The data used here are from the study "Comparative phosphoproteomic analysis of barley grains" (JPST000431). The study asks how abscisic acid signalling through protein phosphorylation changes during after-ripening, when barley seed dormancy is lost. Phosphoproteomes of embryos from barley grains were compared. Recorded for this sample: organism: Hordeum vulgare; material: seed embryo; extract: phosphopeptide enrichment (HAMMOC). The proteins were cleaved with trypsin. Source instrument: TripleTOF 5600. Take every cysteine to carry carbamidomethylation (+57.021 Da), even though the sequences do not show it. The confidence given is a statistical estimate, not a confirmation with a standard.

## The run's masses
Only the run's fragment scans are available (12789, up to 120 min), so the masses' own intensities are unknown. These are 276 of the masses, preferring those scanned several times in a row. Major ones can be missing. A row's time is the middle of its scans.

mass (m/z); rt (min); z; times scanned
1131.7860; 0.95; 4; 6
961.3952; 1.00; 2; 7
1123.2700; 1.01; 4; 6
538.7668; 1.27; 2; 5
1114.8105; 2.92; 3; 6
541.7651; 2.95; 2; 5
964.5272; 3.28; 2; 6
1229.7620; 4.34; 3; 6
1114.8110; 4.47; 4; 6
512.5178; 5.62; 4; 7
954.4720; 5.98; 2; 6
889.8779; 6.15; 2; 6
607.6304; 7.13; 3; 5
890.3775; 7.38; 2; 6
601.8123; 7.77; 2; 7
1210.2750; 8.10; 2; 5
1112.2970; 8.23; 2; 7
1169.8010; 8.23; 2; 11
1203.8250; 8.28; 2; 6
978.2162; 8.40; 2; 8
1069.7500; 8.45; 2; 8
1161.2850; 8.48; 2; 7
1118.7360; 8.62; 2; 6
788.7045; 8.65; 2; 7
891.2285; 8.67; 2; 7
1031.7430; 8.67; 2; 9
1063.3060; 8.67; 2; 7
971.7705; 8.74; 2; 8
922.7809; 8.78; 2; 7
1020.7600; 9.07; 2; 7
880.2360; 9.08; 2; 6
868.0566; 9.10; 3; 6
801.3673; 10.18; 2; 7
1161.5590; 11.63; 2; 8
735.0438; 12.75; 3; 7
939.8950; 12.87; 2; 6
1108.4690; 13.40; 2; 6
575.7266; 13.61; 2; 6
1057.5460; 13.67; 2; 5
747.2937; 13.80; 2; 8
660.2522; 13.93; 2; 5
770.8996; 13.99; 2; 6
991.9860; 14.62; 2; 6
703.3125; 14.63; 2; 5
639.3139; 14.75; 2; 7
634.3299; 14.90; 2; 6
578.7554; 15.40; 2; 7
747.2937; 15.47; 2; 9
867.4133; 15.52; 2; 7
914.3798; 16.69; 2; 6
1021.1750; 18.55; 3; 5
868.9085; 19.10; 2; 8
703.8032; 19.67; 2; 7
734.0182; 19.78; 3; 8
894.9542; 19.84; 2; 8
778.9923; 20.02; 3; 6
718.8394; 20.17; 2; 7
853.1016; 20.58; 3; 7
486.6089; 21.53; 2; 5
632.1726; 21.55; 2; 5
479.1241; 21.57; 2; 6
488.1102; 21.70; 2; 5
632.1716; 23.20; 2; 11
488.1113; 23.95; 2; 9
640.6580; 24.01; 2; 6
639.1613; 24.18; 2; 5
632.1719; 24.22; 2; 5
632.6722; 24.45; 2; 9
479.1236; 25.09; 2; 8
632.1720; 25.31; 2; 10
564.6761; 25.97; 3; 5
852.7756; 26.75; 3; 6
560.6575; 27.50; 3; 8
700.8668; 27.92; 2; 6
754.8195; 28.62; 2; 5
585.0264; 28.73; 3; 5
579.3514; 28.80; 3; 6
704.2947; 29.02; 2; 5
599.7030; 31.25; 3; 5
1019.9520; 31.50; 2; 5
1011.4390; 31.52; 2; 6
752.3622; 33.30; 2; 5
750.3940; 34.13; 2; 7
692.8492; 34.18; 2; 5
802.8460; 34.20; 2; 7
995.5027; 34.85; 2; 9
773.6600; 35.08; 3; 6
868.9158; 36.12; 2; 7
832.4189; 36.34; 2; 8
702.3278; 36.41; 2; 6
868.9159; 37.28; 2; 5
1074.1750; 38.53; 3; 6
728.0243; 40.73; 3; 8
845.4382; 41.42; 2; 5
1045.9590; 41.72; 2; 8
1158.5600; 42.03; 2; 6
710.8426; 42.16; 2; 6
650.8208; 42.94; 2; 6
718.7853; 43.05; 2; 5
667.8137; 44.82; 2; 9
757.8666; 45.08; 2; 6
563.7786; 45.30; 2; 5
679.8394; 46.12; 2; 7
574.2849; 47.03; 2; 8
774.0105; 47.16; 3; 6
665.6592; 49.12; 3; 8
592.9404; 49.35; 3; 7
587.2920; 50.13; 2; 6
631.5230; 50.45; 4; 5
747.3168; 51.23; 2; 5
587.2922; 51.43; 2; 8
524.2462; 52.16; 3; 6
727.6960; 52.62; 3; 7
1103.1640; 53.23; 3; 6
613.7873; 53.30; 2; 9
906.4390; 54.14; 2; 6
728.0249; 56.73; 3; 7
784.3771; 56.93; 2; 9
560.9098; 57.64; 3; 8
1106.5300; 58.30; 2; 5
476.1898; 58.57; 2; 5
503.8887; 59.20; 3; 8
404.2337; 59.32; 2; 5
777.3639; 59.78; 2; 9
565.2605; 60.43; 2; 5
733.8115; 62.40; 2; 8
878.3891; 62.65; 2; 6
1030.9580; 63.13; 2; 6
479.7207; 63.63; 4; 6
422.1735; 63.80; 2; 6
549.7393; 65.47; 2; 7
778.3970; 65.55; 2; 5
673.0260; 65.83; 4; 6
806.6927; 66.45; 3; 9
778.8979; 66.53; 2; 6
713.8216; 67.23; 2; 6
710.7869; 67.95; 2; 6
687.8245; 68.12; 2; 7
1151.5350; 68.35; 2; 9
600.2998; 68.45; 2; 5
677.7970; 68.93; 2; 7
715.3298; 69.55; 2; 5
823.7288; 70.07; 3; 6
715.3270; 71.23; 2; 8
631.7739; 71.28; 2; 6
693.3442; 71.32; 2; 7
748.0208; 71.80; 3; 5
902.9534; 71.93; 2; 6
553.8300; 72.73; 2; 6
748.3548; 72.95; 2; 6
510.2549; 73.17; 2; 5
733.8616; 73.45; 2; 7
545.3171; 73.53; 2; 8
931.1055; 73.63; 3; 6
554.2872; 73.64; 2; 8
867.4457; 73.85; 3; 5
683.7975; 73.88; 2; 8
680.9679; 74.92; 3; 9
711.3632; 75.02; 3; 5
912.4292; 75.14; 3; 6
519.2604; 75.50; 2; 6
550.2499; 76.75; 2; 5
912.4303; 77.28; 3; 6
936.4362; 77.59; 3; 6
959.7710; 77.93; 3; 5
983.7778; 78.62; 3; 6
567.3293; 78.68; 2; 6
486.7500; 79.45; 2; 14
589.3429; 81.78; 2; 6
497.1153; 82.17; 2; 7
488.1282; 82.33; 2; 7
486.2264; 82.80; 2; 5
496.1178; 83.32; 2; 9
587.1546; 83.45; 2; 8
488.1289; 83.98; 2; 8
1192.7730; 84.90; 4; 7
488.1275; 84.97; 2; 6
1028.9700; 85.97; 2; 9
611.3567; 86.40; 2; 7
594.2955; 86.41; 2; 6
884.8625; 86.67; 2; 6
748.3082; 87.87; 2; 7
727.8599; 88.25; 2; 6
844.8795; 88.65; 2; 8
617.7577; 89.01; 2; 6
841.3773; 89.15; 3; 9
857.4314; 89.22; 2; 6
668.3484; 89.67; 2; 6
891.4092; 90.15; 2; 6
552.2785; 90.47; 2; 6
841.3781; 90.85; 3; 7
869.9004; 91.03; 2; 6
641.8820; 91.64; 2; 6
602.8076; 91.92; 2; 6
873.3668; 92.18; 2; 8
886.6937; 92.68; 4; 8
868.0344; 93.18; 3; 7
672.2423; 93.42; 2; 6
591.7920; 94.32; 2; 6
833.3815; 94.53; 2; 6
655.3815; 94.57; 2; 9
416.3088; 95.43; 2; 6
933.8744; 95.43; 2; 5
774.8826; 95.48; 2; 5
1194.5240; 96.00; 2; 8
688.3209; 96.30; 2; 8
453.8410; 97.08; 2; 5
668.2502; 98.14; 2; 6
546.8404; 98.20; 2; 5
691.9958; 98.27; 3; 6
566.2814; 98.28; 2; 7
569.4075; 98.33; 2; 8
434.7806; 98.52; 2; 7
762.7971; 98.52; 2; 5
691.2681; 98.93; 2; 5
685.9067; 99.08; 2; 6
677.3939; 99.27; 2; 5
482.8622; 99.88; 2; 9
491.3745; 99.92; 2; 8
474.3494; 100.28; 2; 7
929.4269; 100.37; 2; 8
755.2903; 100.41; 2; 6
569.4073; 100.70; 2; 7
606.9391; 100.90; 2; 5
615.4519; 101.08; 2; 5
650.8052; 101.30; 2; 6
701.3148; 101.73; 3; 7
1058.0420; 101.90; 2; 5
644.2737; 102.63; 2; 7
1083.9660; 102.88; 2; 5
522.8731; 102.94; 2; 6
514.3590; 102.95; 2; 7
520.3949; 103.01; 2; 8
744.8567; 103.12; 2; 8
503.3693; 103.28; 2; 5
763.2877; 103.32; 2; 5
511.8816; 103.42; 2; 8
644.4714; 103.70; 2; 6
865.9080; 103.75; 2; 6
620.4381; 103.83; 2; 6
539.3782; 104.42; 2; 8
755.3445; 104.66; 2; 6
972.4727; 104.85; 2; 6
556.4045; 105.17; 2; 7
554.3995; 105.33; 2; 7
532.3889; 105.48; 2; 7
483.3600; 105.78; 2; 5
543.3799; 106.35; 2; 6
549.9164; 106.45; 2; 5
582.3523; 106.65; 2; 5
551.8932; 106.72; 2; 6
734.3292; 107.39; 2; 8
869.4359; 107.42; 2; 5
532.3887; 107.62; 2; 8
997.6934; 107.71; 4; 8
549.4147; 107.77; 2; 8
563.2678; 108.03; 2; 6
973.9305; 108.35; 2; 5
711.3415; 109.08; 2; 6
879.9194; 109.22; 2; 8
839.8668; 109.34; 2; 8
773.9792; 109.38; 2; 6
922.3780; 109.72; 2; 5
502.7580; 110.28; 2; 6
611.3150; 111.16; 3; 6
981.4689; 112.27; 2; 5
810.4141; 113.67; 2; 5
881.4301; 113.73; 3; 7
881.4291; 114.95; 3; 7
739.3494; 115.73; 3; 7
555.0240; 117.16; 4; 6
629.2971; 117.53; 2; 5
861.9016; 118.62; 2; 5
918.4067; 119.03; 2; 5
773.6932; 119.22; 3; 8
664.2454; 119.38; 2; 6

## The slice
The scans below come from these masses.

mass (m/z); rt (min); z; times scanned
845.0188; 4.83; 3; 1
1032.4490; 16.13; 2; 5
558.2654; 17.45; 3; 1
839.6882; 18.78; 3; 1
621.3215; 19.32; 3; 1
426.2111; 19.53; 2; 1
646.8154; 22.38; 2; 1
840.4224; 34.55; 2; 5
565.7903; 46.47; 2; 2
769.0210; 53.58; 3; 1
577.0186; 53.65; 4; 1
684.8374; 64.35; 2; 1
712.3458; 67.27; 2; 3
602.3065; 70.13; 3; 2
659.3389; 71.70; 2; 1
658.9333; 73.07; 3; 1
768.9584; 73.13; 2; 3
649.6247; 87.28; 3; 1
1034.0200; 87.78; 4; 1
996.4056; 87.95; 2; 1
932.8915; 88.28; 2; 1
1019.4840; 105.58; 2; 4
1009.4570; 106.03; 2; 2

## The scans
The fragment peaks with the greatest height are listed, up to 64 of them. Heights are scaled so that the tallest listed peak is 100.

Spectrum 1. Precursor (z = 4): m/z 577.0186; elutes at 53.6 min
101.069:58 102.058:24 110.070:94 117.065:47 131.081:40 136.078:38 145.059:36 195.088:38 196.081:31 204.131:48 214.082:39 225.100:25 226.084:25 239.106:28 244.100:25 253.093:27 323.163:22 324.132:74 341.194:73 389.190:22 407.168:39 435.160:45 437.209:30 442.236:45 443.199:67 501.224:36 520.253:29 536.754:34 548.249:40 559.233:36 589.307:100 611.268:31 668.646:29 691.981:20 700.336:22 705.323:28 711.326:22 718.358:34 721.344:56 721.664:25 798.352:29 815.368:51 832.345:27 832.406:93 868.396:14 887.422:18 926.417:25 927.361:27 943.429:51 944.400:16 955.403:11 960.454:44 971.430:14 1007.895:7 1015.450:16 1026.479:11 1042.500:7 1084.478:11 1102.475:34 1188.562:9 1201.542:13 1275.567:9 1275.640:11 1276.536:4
Suggested sequence: GSSAQADHIYSEVQNEFTHGK
Posterior probability: 99%
Could also be: n/a
Matched peaks: 204.131 (y2+ +GK), 341.194 (y3+ +H), 442.236 (y4+ +T), 589.307 (y5+ +F), 718.358 (y6+ +E), 832.406 (y7+ +N), 960.454 (y8+ +Q), 1188.562 (y10+ +EV), 691.981 (y18+++), 145.059 (b2+ +GS), 700.336 (y6-H2O+), 815.368 (y7-NH3+), 943.429 (y8-NH3+), 1042.500 (y9-NH3+), 711.326 (y12-NH3++), 214.082 (b3-H2O+), 117.065 (a2+), 195.088 (internal-HG), 253.093 (internal-DH), 443.199 (internal-FTHG), 101.069 (imm. Q), 110.070 (imm. H), 136.078 (imm. Y)

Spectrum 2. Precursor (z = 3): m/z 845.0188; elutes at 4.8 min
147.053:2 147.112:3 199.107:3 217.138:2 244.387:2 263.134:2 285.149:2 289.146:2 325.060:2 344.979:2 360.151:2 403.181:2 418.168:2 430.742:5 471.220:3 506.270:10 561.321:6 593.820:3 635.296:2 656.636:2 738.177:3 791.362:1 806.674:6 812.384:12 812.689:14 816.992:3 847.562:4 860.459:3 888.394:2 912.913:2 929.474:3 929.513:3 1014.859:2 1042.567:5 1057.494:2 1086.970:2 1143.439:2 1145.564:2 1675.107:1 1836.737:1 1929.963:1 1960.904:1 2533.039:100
Suggested sequence: TPYHPM(+15.99)M(+15.99)DEDGSLS(+79.97)PTRPFDK
Posterior probability: 90%
Could also be: n/a
Matched peaks: 147.112 (y1+ +K), 506.270 (y4+ +PFD), 860.459 (y7+ +PTR), 430.742 (y7++), 199.107 (b2+ +TP), 929.474 (y8-H3PO4+), 1042.567 (y9-H3PO4+), 593.820 (y11-H3PO4++), 2533.039 (parent+)

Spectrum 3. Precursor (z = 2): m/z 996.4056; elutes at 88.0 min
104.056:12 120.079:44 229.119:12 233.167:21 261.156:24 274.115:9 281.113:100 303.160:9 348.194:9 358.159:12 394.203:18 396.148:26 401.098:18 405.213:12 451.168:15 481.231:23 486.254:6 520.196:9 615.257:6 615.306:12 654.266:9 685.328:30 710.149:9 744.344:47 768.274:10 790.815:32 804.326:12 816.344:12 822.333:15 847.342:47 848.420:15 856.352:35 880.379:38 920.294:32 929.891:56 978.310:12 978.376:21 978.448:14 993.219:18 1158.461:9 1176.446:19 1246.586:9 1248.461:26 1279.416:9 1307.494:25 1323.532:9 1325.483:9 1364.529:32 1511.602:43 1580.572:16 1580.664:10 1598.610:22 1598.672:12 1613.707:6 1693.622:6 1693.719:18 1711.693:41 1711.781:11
Suggested sequence: VEEKEESDDDMGFSLFD
Posterior probability: 99%
Could also be: n/a
Matched peaks: 281.113 (y2+ +FD), 394.203 (y3+ +L), 481.231 (y4+ +S), 685.328 (y6+ +GF), 816.344 (y7+ +M), 1248.461 (y11+), 229.119 (b2+ +VE), 358.159 (b3+ +E), 486.254 (b4+ +K), 615.306 (b5+ +E), 744.344 (b6+ +E), 1176.446 (b10+), 1307.494 (b11+ +M), 1364.529 (b12+ +G), 1511.602 (b13+ +F), 1598.610 (b14+ +S), 1711.693 (b15+ +L), 856.352 (b15++), 929.891 (b16++ +F), 1158.461 (b10-H2O+), 790.815 (b14-H2O++), 1693.719 (b15-H2O+), 847.342 (b15-H2O++), 348.194 (internal-FSL), 405.213 (internal-GFSL), 451.168 (internal-DMGF), 120.079 (imm. F)

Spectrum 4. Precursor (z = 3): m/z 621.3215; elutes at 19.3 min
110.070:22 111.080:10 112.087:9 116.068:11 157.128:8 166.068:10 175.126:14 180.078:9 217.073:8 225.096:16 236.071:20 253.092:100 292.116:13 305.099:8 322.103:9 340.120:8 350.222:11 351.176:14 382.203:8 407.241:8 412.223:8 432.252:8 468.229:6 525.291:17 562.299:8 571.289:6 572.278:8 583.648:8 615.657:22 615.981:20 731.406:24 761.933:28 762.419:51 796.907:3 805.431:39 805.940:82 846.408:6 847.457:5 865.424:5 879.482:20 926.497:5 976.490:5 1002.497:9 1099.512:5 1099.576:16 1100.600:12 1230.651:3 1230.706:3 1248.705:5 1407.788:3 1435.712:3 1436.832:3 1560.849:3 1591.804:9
Suggested sequence: DHSGPLRPGVDAVESAVR
Posterior probability: 90%
Could also be: n/a
Matched peaks: 432.252 (y4+), 731.406 (y7+ +AVE), 1099.576 (y11+), 761.933 (y15++), 805.431 (y16++ +S), 253.092 (b2+ +DH), 340.120 (b3+ +S), 382.203 (b7++), 225.096 (a2+), 615.657 (parent-NH3+++), 110.070 (imm. H), 112.087 (imm. R-NH3)

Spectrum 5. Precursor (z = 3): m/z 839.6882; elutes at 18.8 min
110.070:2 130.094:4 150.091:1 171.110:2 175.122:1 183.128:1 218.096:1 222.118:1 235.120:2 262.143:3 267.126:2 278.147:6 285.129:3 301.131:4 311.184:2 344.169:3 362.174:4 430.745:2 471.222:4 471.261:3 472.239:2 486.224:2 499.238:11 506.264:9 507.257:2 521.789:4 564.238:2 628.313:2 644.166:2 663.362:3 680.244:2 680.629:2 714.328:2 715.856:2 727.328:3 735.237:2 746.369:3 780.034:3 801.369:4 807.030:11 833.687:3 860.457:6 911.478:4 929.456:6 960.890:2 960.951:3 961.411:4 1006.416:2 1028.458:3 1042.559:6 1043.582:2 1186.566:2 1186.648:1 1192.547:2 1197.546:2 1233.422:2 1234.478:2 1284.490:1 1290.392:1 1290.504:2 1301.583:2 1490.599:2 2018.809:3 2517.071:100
Against scan 2, the neutral mass is about 15.99 Da lighter. Shared peaks include that scan's y4+, y7+ and y7++.
Suggested sequence: TPYHPMM(+15.99)DEDGSLS(+79.97)PTRPFDK
Posterior probability: 85%
Could also be: TPYHPM(+15.99)MDEDGSLS(+79.97)PTRPFDK - 5%
Matched peaks, taking the likeliest candidate: 262.143 (y2+ +DK), 506.264 (y4+ +PF), 860.457 (y7+ +PTR), 430.745 (y7++), 961.411 (y16++), 2018.809 (y17+ +P), 362.174 (b3+ +TPY), 499.238 (b4+ +H), 727.328 (b6+ +PM), 1290.504 (b11+), 1490.599 (b13+ +SL), 1006.416 (b17++), 746.369 (y6-NH3+), 1042.559 (y9-H3PO4+), 521.789 (y9-H3PO4++), 1186.648 (y11-H3PO4+), 715.856 (y13-H3PO4++), 960.951 (y17-H3PO4++), 344.169 (b3-H2O+), 680.244 (b12-H2O++), 171.110 (a2+), 807.030 (parent-H3PO4+++), 833.687 (parent-H2O+++), 2517.071 (parent+), 735.237 (internal-PMM(+15.99)DED), 110.070 (imm. H)

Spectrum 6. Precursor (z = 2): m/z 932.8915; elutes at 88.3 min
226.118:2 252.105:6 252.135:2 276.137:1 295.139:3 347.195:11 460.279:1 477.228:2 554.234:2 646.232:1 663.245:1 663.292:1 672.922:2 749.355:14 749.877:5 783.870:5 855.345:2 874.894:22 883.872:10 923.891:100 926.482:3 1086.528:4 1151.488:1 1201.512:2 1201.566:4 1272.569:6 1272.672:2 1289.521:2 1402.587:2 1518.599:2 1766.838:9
Suggested sequence: EAS(+79.97)PQADCHSEIIAEK
Posterior probability: 99%
Could also be: n/a
Matched peaks: 347.195 (y3+ +AEK), 460.279 (y4+ +I), 926.482 (y8+), 1086.528 (y9+ +C), 1201.566 (y10+ +D), 1272.569 (y11+ +A), 749.355 (y13++ +PQ), 1518.599 (b13+), 783.870 (y14-H3PO4++), 646.232 (b6-H2O+), 923.891 (parent-H2O++), 226.118 (internal-PQ)

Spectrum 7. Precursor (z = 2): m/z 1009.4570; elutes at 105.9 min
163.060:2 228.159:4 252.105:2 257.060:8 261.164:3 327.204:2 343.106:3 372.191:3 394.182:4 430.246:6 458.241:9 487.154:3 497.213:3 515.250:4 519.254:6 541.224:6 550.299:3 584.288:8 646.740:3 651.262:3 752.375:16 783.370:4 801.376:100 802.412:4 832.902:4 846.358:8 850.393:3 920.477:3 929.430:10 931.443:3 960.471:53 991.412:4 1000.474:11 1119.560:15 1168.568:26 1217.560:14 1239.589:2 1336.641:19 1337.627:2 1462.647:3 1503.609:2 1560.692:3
Suggested sequence: VGVAMGS(+79.97)PAPAAQPGQEENK
Posterior probability: 90%
Could also be: n/a
Matched peaks: 801.376 (y7+), 929.430 (y8+ +Q), 1000.474 (y9+ +A), 1168.568 (y11+ +PA), 1239.589 (y12+ +A), 1336.641 (y13+ +P), 1560.692 (y15+ +GS(+79.97)), 846.358 (y16++ +M), 327.204 (b4+), 458.241 (b5+ +M), 1217.560 (b13+), 372.191 (y3-H2O+), 783.370 (y7-H2O+), 832.902 (y17-H3PO4++), 584.288 (b7-H3PO4+), 752.375 (b9-H3PO4+), 920.477 (b11-H3PO4+), 1119.560 (b13-H3PO4+), 430.246 (a5+), 960.471 (parent-H3PO4++), 541.224 (internal-PGQEE)

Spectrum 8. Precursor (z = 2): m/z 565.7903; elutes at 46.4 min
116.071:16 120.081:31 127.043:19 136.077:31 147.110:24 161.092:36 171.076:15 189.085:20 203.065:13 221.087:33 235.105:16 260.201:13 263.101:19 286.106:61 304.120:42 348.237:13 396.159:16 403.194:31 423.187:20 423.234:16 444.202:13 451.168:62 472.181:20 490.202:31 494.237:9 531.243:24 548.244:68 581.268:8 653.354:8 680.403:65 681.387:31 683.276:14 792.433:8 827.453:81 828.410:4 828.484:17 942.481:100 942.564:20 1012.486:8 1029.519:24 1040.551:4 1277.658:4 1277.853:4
Suggested sequence: TSDFLGYSIK
Posterior probability: 99%
Could also be: n/a
Matched peaks: 147.110 (y1+ +K), 260.201 (y2+ +I), 680.403 (y6+), 827.453 (y7+ +F), 942.481 (y8+ +D), 1029.519 (y9+ +S), 189.085 (b2+ +TS), 304.120 (b3+ +D), 1012.486 (y9-NH3+), 171.076 (b2-H2O+), 286.106 (b3-H2O+), 161.092 (a2+), 203.065 (internal-SD), 235.105 (internal-DF-CO), 263.101 (internal-DF), 120.081 (imm. F), 136.077 (imm. Y)

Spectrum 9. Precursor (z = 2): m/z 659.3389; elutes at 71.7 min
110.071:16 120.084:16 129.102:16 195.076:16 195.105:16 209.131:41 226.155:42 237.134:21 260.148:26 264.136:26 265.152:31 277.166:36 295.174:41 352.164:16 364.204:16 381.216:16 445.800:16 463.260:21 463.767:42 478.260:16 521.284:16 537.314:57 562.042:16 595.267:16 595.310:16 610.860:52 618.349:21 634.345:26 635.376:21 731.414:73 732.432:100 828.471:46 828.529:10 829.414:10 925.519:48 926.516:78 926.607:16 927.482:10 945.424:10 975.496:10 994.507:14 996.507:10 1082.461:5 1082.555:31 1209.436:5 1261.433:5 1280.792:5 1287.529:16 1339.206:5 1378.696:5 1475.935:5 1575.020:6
Suggested sequence: KPS(+79.97)PPPPPPPAR
Posterior probability: 90%
Could also be: n/a
Matched peaks: 537.314 (y5+), 731.414 (y7+ +PP), 828.471 (y8+ +P), 925.519 (y9+ +P), 463.260 (y9++), 226.155 (b2+ +KP), 209.131 (b2-NH3+), 295.174 (b3-H3PO4+)

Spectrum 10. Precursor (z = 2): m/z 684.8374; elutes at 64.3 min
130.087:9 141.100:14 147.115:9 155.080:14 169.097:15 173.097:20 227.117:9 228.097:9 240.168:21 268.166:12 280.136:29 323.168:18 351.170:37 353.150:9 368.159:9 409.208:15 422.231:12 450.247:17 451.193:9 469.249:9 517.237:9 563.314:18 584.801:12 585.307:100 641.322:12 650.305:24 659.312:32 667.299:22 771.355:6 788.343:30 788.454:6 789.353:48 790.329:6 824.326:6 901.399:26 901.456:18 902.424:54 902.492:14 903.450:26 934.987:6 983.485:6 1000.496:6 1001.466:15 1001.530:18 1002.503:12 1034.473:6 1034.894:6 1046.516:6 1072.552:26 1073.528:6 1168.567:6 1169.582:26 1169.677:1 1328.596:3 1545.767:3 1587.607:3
Suggested sequence: EAPAVIESYFDK
Posterior probability: 99%
Could also be: n/a
Matched peaks: 147.115 (y1+ +K), 409.208 (y3+ +FD), 659.312 (y5+ +SY), 788.343 (y6+ +E), 1000.496 (y8+ +VI), 1168.567 (y10+ +PA), 584.801 (y10++), 130.087 (y1-NH3+), 983.485 (y8-NH3+), 351.170 (b4-H2O+), 563.314 (b6-H2O+)

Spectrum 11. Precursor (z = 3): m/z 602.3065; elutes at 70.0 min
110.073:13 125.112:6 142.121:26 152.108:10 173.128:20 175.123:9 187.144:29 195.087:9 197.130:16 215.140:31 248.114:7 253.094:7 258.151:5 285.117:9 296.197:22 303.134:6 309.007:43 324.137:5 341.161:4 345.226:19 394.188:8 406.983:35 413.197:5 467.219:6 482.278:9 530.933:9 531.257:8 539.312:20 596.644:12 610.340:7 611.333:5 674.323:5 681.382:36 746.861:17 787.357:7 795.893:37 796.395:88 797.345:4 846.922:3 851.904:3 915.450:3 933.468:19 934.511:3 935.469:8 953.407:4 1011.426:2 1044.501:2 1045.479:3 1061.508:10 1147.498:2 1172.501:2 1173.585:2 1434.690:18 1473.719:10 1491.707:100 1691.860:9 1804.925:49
Suggested sequence: LTVGSGTQQHDAAGHGIR
Posterior probability: 99%
Could also be: n/a
Matched peaks: 345.226 (y3+ +GIR), 482.278 (y4+ +H), 539.312 (y5+ +G), 610.340 (y6+ +A), 681.382 (y7+ +A), 796.395 (y8+ +D), 933.468 (y9+ +H), 1061.508 (y10+ +Q), 531.257 (y10++), 674.323 (y13++ +GTQ), 1434.690 (y14+ +S), 1491.707 (y15+ +G), 795.893 (y16++ +V), 530.933 (y16+++), 215.140 (b2+ +LT), 915.450 (y9-H2O+), 1044.501 (y10-NH3+), 1473.719 (y15-H2O+), 197.130 (b2-H2O+), 296.197 (b3-H2O+), 187.144 (a2+), 195.087 (internal-GH), 253.094 (internal-HD), 110.073 (imm. H)

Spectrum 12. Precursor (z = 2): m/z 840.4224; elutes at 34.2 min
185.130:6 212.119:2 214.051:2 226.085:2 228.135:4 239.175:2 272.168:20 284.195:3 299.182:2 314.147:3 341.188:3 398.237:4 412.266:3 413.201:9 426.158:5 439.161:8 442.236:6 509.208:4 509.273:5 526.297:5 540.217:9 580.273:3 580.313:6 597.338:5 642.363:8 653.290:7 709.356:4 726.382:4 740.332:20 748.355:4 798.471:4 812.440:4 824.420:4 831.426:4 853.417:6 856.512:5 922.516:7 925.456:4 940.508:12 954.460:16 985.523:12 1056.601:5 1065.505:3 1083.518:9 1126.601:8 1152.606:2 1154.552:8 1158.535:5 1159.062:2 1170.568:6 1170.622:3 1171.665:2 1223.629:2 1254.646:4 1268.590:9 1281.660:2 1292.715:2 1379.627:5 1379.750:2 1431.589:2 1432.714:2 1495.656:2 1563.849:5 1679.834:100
Suggested sequence: IAVQNAETLSLTS(+79.97)PR
Posterior probability: 98%
Could also be: n/a
Matched peaks: 272.168 (y2+ +PR), 540.217 (y4+ +TS(+79.97)), 653.290 (y5+ +L), 740.332 (y6+ +S), 853.417 (y7+ +L), 954.460 (y8+ +T), 1083.518 (y9+ +E), 1154.552 (y10+ +A), 1268.590 (y11+ +N), 748.355 (y13++ +VQ), 185.130 (b2+ +IA), 284.195 (b3+ +V), 526.297 (b5+ +QN), 597.338 (b6+ +A), 726.382 (b7+ +E), 940.508 (b9+ +TL), 341.188 (y3-H3PO4+), 442.236 (y4-H3PO4+), 642.363 (y6-H3PO4+), 985.523 (y9-H3PO4+), 1065.505 (y9-H2O+), 1170.622 (y11-H3PO4+), 1379.627 (y12-NH3+), 509.273 (b5-NH3+), 580.313 (b6-NH3+), 709.356 (b7-NH3+), 922.516 (b9-H2O+), 831.426 (parent-H2O++), 1679.834 (parent+), 228.135 (internal-VQ), 314.147 (internal-QNA)

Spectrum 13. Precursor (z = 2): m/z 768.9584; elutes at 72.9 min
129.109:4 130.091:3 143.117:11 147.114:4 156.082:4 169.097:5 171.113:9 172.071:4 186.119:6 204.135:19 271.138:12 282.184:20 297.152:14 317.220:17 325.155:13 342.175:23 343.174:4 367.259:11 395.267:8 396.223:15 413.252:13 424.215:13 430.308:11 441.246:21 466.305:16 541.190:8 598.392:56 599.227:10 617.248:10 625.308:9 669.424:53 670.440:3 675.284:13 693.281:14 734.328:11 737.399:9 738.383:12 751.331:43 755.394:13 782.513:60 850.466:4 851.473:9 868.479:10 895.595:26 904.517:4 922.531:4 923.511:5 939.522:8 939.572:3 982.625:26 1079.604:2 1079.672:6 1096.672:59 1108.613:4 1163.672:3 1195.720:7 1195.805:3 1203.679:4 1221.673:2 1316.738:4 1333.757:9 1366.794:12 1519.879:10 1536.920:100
Suggested sequence: AVGNVNSIIAPALIGK
Posterior probability: 99%
Could also be: n/a
Matched peaks: 147.114 (y1+ +K), 204.135 (y2+ +G), 317.220 (y3+ +I), 430.308 (y4+ +L), 598.392 (y6+ +PA), 669.424 (y7+ +A), 782.513 (y8+ +I), 895.595 (y9+ +I), 982.625 (y10+ +S), 1096.672 (y11+ +N), 1195.720 (y12+ +V), 1366.794 (y14+ +GN), 171.113 (b2+ +AV), 342.175 (b4+ +GN), 441.246 (b5+ +V), 755.394 (b8+ +NSI), 868.479 (b9+ +I), 939.522 (b10+ +A), 325.155 (b4-NH3+), 424.215 (b5-NH3+), 737.399 (b8-H2O+), 738.383 (b8-NH3+), 850.466 (b9-H2O+), 851.473 (b9-NH3+), 1203.679 (b13-NH3+), 1316.738 (b14-NH3+), 143.117 (a2+), 413.252 (a5+), 169.097 (internal-AP), 172.071 (internal-GN), 271.138 (internal-VGN), 395.267 (internal-IIAP)

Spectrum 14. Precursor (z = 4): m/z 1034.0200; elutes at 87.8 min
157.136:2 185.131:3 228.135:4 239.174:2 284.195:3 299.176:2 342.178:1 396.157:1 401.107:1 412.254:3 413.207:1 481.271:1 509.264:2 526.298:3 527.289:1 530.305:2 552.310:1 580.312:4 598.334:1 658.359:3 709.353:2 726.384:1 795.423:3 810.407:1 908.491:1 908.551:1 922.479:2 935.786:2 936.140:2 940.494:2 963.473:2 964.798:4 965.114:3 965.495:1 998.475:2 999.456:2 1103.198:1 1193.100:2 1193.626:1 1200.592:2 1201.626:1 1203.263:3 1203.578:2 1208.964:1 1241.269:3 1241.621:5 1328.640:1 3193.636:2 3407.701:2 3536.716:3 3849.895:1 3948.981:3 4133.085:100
Suggested sequence: IAVQNAETLSLTSPRS(+79.97)PTGSTTSALLQQYELHQQQVR
Posterior probability: 30%
Could also be: IAVQNAETLSLTS(+79.97)PRSPTGSTTSALLQQYELHQQQVR - 30%; IAVQNAETLS(+79.97)LTSPRSPTGSTTSALLQQYELHQQQVR - 10%
Matched peaks, taking the likeliest candidate: 530.305 (y4+), 658.359 (y5+ +Q), 795.423 (y6+ +H), 908.491 (y7+ +L), 1200.592 (y9+ +YE), 1328.640 (y10+ +Q), 1193.100 (y21++), 935.786 (y24+++ +PRS(+79.97)), 964.798 (y25+++ +S), 998.475 (y26+++ +T), 3407.701 (y30+), 3536.716 (y31+ +E), 1203.263 (y32+++ +A), 1241.269 (y33+++ +N), 3849.895 (y34+ +Q), 3948.981 (y35+ +V), 185.131 (b2+ +IA), 284.195 (b3+ +V), 412.254 (b4+ +Q), 526.298 (b5+ +N), 726.384 (b7+ +AE), 940.494 (b9+ +TL), 509.264 (b5-NH3+), 580.312 (b6-NH3+), 709.353 (b7-NH3+), 810.407 (b8-NH3+), 922.479 (b9-H2O+), 157.136 (a2+)

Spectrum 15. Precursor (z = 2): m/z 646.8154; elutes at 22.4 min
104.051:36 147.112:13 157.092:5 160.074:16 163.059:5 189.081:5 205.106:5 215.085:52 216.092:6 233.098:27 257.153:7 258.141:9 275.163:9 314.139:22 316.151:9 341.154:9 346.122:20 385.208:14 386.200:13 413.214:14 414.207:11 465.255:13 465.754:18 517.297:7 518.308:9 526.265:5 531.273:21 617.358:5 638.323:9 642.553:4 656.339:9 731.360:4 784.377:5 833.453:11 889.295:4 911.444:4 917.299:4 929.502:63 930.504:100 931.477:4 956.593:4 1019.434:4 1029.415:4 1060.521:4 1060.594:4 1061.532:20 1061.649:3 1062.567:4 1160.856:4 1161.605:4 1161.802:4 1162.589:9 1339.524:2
Suggested sequence: MTMPTDVIEQK
Posterior probability: 99%
Could also be: n/a
Matched peaks: 147.112 (y1+ +K), 517.297 (y4+ +IEQ), 929.502 (y8+), 465.255 (y8++), 1060.521 (y9+ +M), 1161.605 (y10+ +T), 233.098 (b2+ +MT), 258.141 (y2-NH3+), 386.200 (y3-H2O+), 215.085 (b2-H2O+), 346.122 (b3-H2O+), 205.106 (a2+), 314.139 (internal-PTD), 316.151 (internal-TDV), 104.051 (imm. M)

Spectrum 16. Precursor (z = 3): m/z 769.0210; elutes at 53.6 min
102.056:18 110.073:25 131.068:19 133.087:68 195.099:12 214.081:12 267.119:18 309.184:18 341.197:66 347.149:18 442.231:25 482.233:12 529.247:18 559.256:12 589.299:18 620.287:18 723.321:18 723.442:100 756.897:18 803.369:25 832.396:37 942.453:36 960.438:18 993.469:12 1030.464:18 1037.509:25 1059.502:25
Same neutral mass as scan 1, at another charge and at about the same time. Recurring here: that scan's y3+, y5+, y7+ and y8+.
Suggested sequence: GSSAQADHIYSEVQNEFTHGK
Posterior probability: 90%
Could also be: n/a
Matched peaks: 341.197 (y3+ +HGK), 589.299 (y5+ +FT), 832.396 (y7+ +NE), 960.438 (y8+ +Q), 1059.502 (y9+ +V), 1030.464 (b10+), 559.256 (b11++ +S), 942.453 (y8-H2O+), 993.469 (y17-NH3++), 214.081 (b3-H2O+), 102.056 (imm. E), 110.073 (imm. H)

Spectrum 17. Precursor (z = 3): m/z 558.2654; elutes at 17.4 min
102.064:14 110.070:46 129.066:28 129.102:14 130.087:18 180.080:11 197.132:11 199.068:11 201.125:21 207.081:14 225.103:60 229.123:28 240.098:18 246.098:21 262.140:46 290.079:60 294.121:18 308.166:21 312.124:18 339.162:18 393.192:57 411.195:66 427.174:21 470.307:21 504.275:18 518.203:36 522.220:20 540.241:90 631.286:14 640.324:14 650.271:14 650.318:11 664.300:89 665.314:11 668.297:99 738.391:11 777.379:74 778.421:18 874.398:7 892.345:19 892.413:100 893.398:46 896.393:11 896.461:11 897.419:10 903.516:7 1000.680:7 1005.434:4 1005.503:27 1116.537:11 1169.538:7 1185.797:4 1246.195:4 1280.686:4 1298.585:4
Suggested sequence: HSSVEQIDICEIDK
Posterior probability: 99%
Could also be: n/a
Matched peaks: 262.140 (y2+ +DK), 504.275 (y4+ +EI), 664.300 (y5+ +C), 777.379 (y6+ +I), 892.413 (y7+ +D), 1005.503 (y8+ +I), 312.124 (b3+ +HSS), 411.195 (b4+ +V), 540.241 (b5+ +E), 668.297 (b6+ +Q), 1169.538 (b10+), 1298.585 (b11+ +E), 129.102 (y1-H2O+), 130.087 (y1-NH3+), 874.398 (y7-H2O+), 1116.537 (y9-NH3+), 294.121 (b3-H2O+), 393.192 (b4-H2O+), 290.079 (internal-CE), 110.070 (imm. H)

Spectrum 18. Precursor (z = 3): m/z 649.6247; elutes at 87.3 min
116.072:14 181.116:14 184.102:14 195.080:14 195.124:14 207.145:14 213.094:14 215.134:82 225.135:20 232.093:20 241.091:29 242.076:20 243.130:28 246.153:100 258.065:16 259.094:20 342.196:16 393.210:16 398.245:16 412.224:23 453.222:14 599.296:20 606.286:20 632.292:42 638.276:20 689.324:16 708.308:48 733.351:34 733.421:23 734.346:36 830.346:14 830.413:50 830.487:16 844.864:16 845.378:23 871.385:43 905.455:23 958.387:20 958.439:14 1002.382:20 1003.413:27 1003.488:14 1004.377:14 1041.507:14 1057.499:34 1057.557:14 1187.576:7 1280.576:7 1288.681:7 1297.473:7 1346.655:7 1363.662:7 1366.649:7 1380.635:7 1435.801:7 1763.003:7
Suggested sequence: EEGGS(+79.97)PIRNPPTAAEDAR
Posterior probability: 90%
Could also be: n/a
Matched peaks: 246.153 (y2+ +AR), 632.292 (y6+), 733.351 (y7+ +T), 830.413 (y8+ +P), 1041.507 (y10+ +NP), 599.296 (y11++ +R), 259.094 (b2+ +EE)

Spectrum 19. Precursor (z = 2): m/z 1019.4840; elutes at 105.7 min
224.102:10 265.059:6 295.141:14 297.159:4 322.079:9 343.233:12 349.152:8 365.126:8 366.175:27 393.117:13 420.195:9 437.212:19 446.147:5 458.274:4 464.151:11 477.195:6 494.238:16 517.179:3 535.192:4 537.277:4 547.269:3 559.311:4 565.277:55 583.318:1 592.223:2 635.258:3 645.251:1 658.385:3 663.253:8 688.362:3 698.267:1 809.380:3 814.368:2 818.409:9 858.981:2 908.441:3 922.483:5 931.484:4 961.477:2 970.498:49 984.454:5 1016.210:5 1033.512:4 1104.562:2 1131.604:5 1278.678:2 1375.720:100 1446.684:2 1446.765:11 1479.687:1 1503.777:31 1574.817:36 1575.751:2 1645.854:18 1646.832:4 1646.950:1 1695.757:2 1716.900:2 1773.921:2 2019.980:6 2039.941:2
Suggested sequence: S(+79.97)PGAAAGAPFLSICVTDPVK
Posterior probability: 90%
Could also be: n/a
Matched peaks: 343.233 (y3+ +PVK), 559.311 (y5+ +TD), 658.385 (y6+ +V), 818.409 (y7+ +C), 931.484 (y8+ +I), 1131.604 (y10+ +LS), 1278.678 (y11+ +F), 1375.720 (y12+ +P), 688.362 (y12++), 1446.765 (y13+ +A), 1503.777 (y14+ +G), 1574.817 (y15+ +A), 1645.854 (y16+ +A), 1716.900 (y17+ +A), 1773.921 (y18+ +G), 265.059 (b2+ +S(+79.97)P), 322.079 (b3+ +G), 393.117 (b4+ +A), 464.151 (b5+ +A), 535.192 (b6+ +A), 592.223 (b7+ +G), 663.253 (b8+ +A), 1479.687 (b15+), 1695.757 (b17+ +TD), 224.102 (b3-H3PO4+), 295.141 (b4-H3PO4+), 366.175 (b5-H3PO4+), 446.147 (b5-H2O+), 437.212 (b6-H3PO4+), 517.179 (b6-H2O+), 494.238 (b7-H3PO4+), 565.277 (b8-H3PO4+), 645.251 (b8-H2O+), 809.380 (b10-H3PO4+), 922.483 (b11-H3PO4+), 635.258 (a8+), 970.498 (parent-H3PO4++)

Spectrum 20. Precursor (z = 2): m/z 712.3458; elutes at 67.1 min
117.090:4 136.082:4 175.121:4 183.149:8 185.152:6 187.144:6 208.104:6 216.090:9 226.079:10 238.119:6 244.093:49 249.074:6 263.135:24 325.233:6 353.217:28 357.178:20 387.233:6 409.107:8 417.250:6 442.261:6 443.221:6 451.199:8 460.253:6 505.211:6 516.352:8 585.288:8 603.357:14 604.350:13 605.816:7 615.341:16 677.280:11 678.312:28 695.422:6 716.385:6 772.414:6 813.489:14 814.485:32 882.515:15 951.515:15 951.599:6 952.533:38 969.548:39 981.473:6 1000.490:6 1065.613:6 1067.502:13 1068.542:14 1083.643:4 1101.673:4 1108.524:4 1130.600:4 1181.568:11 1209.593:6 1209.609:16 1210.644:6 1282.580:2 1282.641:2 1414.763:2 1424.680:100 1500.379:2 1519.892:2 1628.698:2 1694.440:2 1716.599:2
Suggested sequence: NEISS(+79.97)PISVLER
Posterior probability: 95%
Could also be: n/a
Matched peaks: 175.121 (y1+ +R), 417.250 (y3+ +LE), 603.357 (y5+ +SV), 813.489 (y7+ +PI), 1067.502 (y9+ +SS(+79.97)), 244.093 (b2+ +NE), 357.178 (b3+ +I), 882.515 (y8-H3PO4+), 969.548 (y9-H3PO4+), 226.079 (b2-H2O+)

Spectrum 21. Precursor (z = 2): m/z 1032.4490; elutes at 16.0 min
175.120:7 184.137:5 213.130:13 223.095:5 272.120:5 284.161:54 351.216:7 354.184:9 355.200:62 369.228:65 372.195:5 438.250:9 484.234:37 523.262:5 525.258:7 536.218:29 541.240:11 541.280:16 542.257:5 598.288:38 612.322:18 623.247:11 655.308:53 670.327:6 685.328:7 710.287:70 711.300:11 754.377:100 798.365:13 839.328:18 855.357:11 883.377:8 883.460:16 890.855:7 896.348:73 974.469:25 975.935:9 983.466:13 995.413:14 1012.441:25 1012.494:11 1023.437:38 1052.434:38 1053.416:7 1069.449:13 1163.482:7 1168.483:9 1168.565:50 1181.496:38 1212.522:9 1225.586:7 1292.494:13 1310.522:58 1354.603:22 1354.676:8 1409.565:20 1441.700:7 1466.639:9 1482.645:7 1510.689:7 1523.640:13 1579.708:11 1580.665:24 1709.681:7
Suggested sequence: (+42.01)-AVAAEGGGVEEGVGESSS(+79.97)PPR
Posterior probability: 98%
Could also be: n/a
Matched peaks: 175.120 (y1+ +R), 369.228 (y3+ +PP), 536.218 (y4+ +S(+79.97)), 623.247 (y5+ +S), 710.287 (y6+ +S), 839.328 (y7+ +E), 896.348 (y8+ +G), 995.413 (y9+ +V), 1052.434 (y10+ +G), 1181.496 (y11+ +E), 1310.522 (y12+ +E), 1466.639 (y14+ +GV), 1523.640 (y15+ +G), 1580.665 (y16+ +G), 1709.681 (y17+ +E), 855.357 (y17++), 975.935 (y20++ +VAA), 284.161 (b3+ +(+42.01)-AVA), 355.200 (b4+ +A), 484.234 (b5+ +E), 598.288 (b7+ +GG), 655.308 (b8+ +G), 754.377 (b9+ +V), 1012.441 (b11+ +EE), 1168.565 (b13+ +GV), 1225.586 (b14+ +G), 1354.603 (b15+ +E), 351.216 (y3-H2O+), 438.250 (y4-H3PO4+), 798.365 (y8-H3PO4+), 1163.482 (y11-H2O+), 542.257 (y11-H3PO4++), 1292.494 (y12-H2O+), 1510.689 (b17-H2O+), 983.466 (parent-H3PO4++), 1023.437 (parent-H2O++)

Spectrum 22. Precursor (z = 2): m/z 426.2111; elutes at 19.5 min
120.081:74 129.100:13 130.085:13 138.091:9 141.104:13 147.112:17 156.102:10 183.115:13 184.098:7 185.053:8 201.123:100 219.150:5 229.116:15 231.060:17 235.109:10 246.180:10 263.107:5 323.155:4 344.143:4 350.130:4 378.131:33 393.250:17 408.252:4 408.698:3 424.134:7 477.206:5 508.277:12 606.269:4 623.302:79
Suggested sequence: DLDDFVK
Posterior probability: 98%
Could also be: n/a
Matched peaks: 147.112 (y1+ +K), 246.180 (y2+ +V), 393.250 (y3+ +F), 508.277 (y4+ +D), 623.302 (y5+ +D), 229.116 (b2+ +DL), 344.143 (b3+ +D), 130.085 (y1-NH3+), 606.269 (y5-NH3+), 201.123 (a2+), 231.060 (internal-DD), 378.131 (internal-DDF), 120.081 (imm. F)

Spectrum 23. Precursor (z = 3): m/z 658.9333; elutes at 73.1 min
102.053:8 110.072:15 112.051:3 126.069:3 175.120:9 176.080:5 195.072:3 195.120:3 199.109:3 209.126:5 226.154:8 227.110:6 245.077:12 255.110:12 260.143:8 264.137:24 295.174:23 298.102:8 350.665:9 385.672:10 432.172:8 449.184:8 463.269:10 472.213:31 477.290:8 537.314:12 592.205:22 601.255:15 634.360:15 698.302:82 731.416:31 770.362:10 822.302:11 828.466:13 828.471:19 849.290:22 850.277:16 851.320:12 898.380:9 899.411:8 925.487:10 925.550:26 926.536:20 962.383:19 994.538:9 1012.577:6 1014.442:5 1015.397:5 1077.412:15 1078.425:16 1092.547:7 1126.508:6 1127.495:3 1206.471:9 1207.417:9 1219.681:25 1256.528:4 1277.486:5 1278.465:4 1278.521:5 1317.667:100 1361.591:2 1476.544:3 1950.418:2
Suggested sequence: DRCCQELDEAPQ(+0.98)HCR
Posterior probability: 99%
Could also be: n/a
Matched peaks: 175.120 (y1+ +R), 472.213 (y3+ +HC), 601.255 (y4+ +Q(+0.98)), 698.302 (y5+ +P), 898.380 (y7+ +EA), 1126.508 (y9+ +LD), 432.172 (b3+ +DRC), 592.205 (b4+ +C), 849.290 (b6+ +QE), 962.383 (b7+ +L), 1077.412 (b8+ +D), 1206.471 (b9+ +E), 1277.486 (b10+ +A), 255.110 (b2-NH3+), 110.072 (imm. H), 1078.425 (b8+ iso1)

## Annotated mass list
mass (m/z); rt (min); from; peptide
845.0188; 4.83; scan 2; TPYHPM(+15.99)M(+15.99)DEDGSLS(+79.97)PTRPFDK
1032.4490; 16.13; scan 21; (+42.01)-AVAAEGGGVEEGVGESSS(+79.97)PPR
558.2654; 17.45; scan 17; HSSVEQIDICEIDK
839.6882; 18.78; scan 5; TPYHPMM(+15.99)DEDGSLS(+79.97)PTRPFDK (site uncertain)
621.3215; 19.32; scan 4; DHSGPLRPGVDAVESAVR
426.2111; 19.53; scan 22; DLDDFVK
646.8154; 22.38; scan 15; MTMPTDVIEQK
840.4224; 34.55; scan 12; IAVQNAETLSLTS(+79.97)PR
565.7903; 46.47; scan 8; TSDFLGYSIK
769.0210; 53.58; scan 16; GSSAQADHIYSEVQNEFTHGK
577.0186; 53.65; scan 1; GSSAQADHIYSEVQNEFTHGK
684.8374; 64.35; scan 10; EAPAVIESYFDK
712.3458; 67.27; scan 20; NEISS(+79.97)PISVLER
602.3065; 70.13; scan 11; LTVGSGTQQHDAAGHGIR
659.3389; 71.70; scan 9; KPS(+79.97)PPPPPPPAR
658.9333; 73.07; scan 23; DRCCQELDEAPQ(+0.98)HCR
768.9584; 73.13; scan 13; AVGNVNSIIAPALIGK
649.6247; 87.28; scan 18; EEGGS(+79.97)PIRNPPTAAEDAR
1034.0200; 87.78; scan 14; IAVQNAETLSLTSPRS(+79.97)PTGSTTSALLQQYELHQQQVR (only a guess)
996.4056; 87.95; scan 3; VEEKEESDDDMGFSLFD
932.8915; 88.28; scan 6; EAS(+79.97)PQADCHSEIIAEK
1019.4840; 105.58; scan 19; S(+79.97)PGAAAGAPFLSICVTDPVK
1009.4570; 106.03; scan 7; VGVAMGS(+79.97)PAPAAQPGQEENK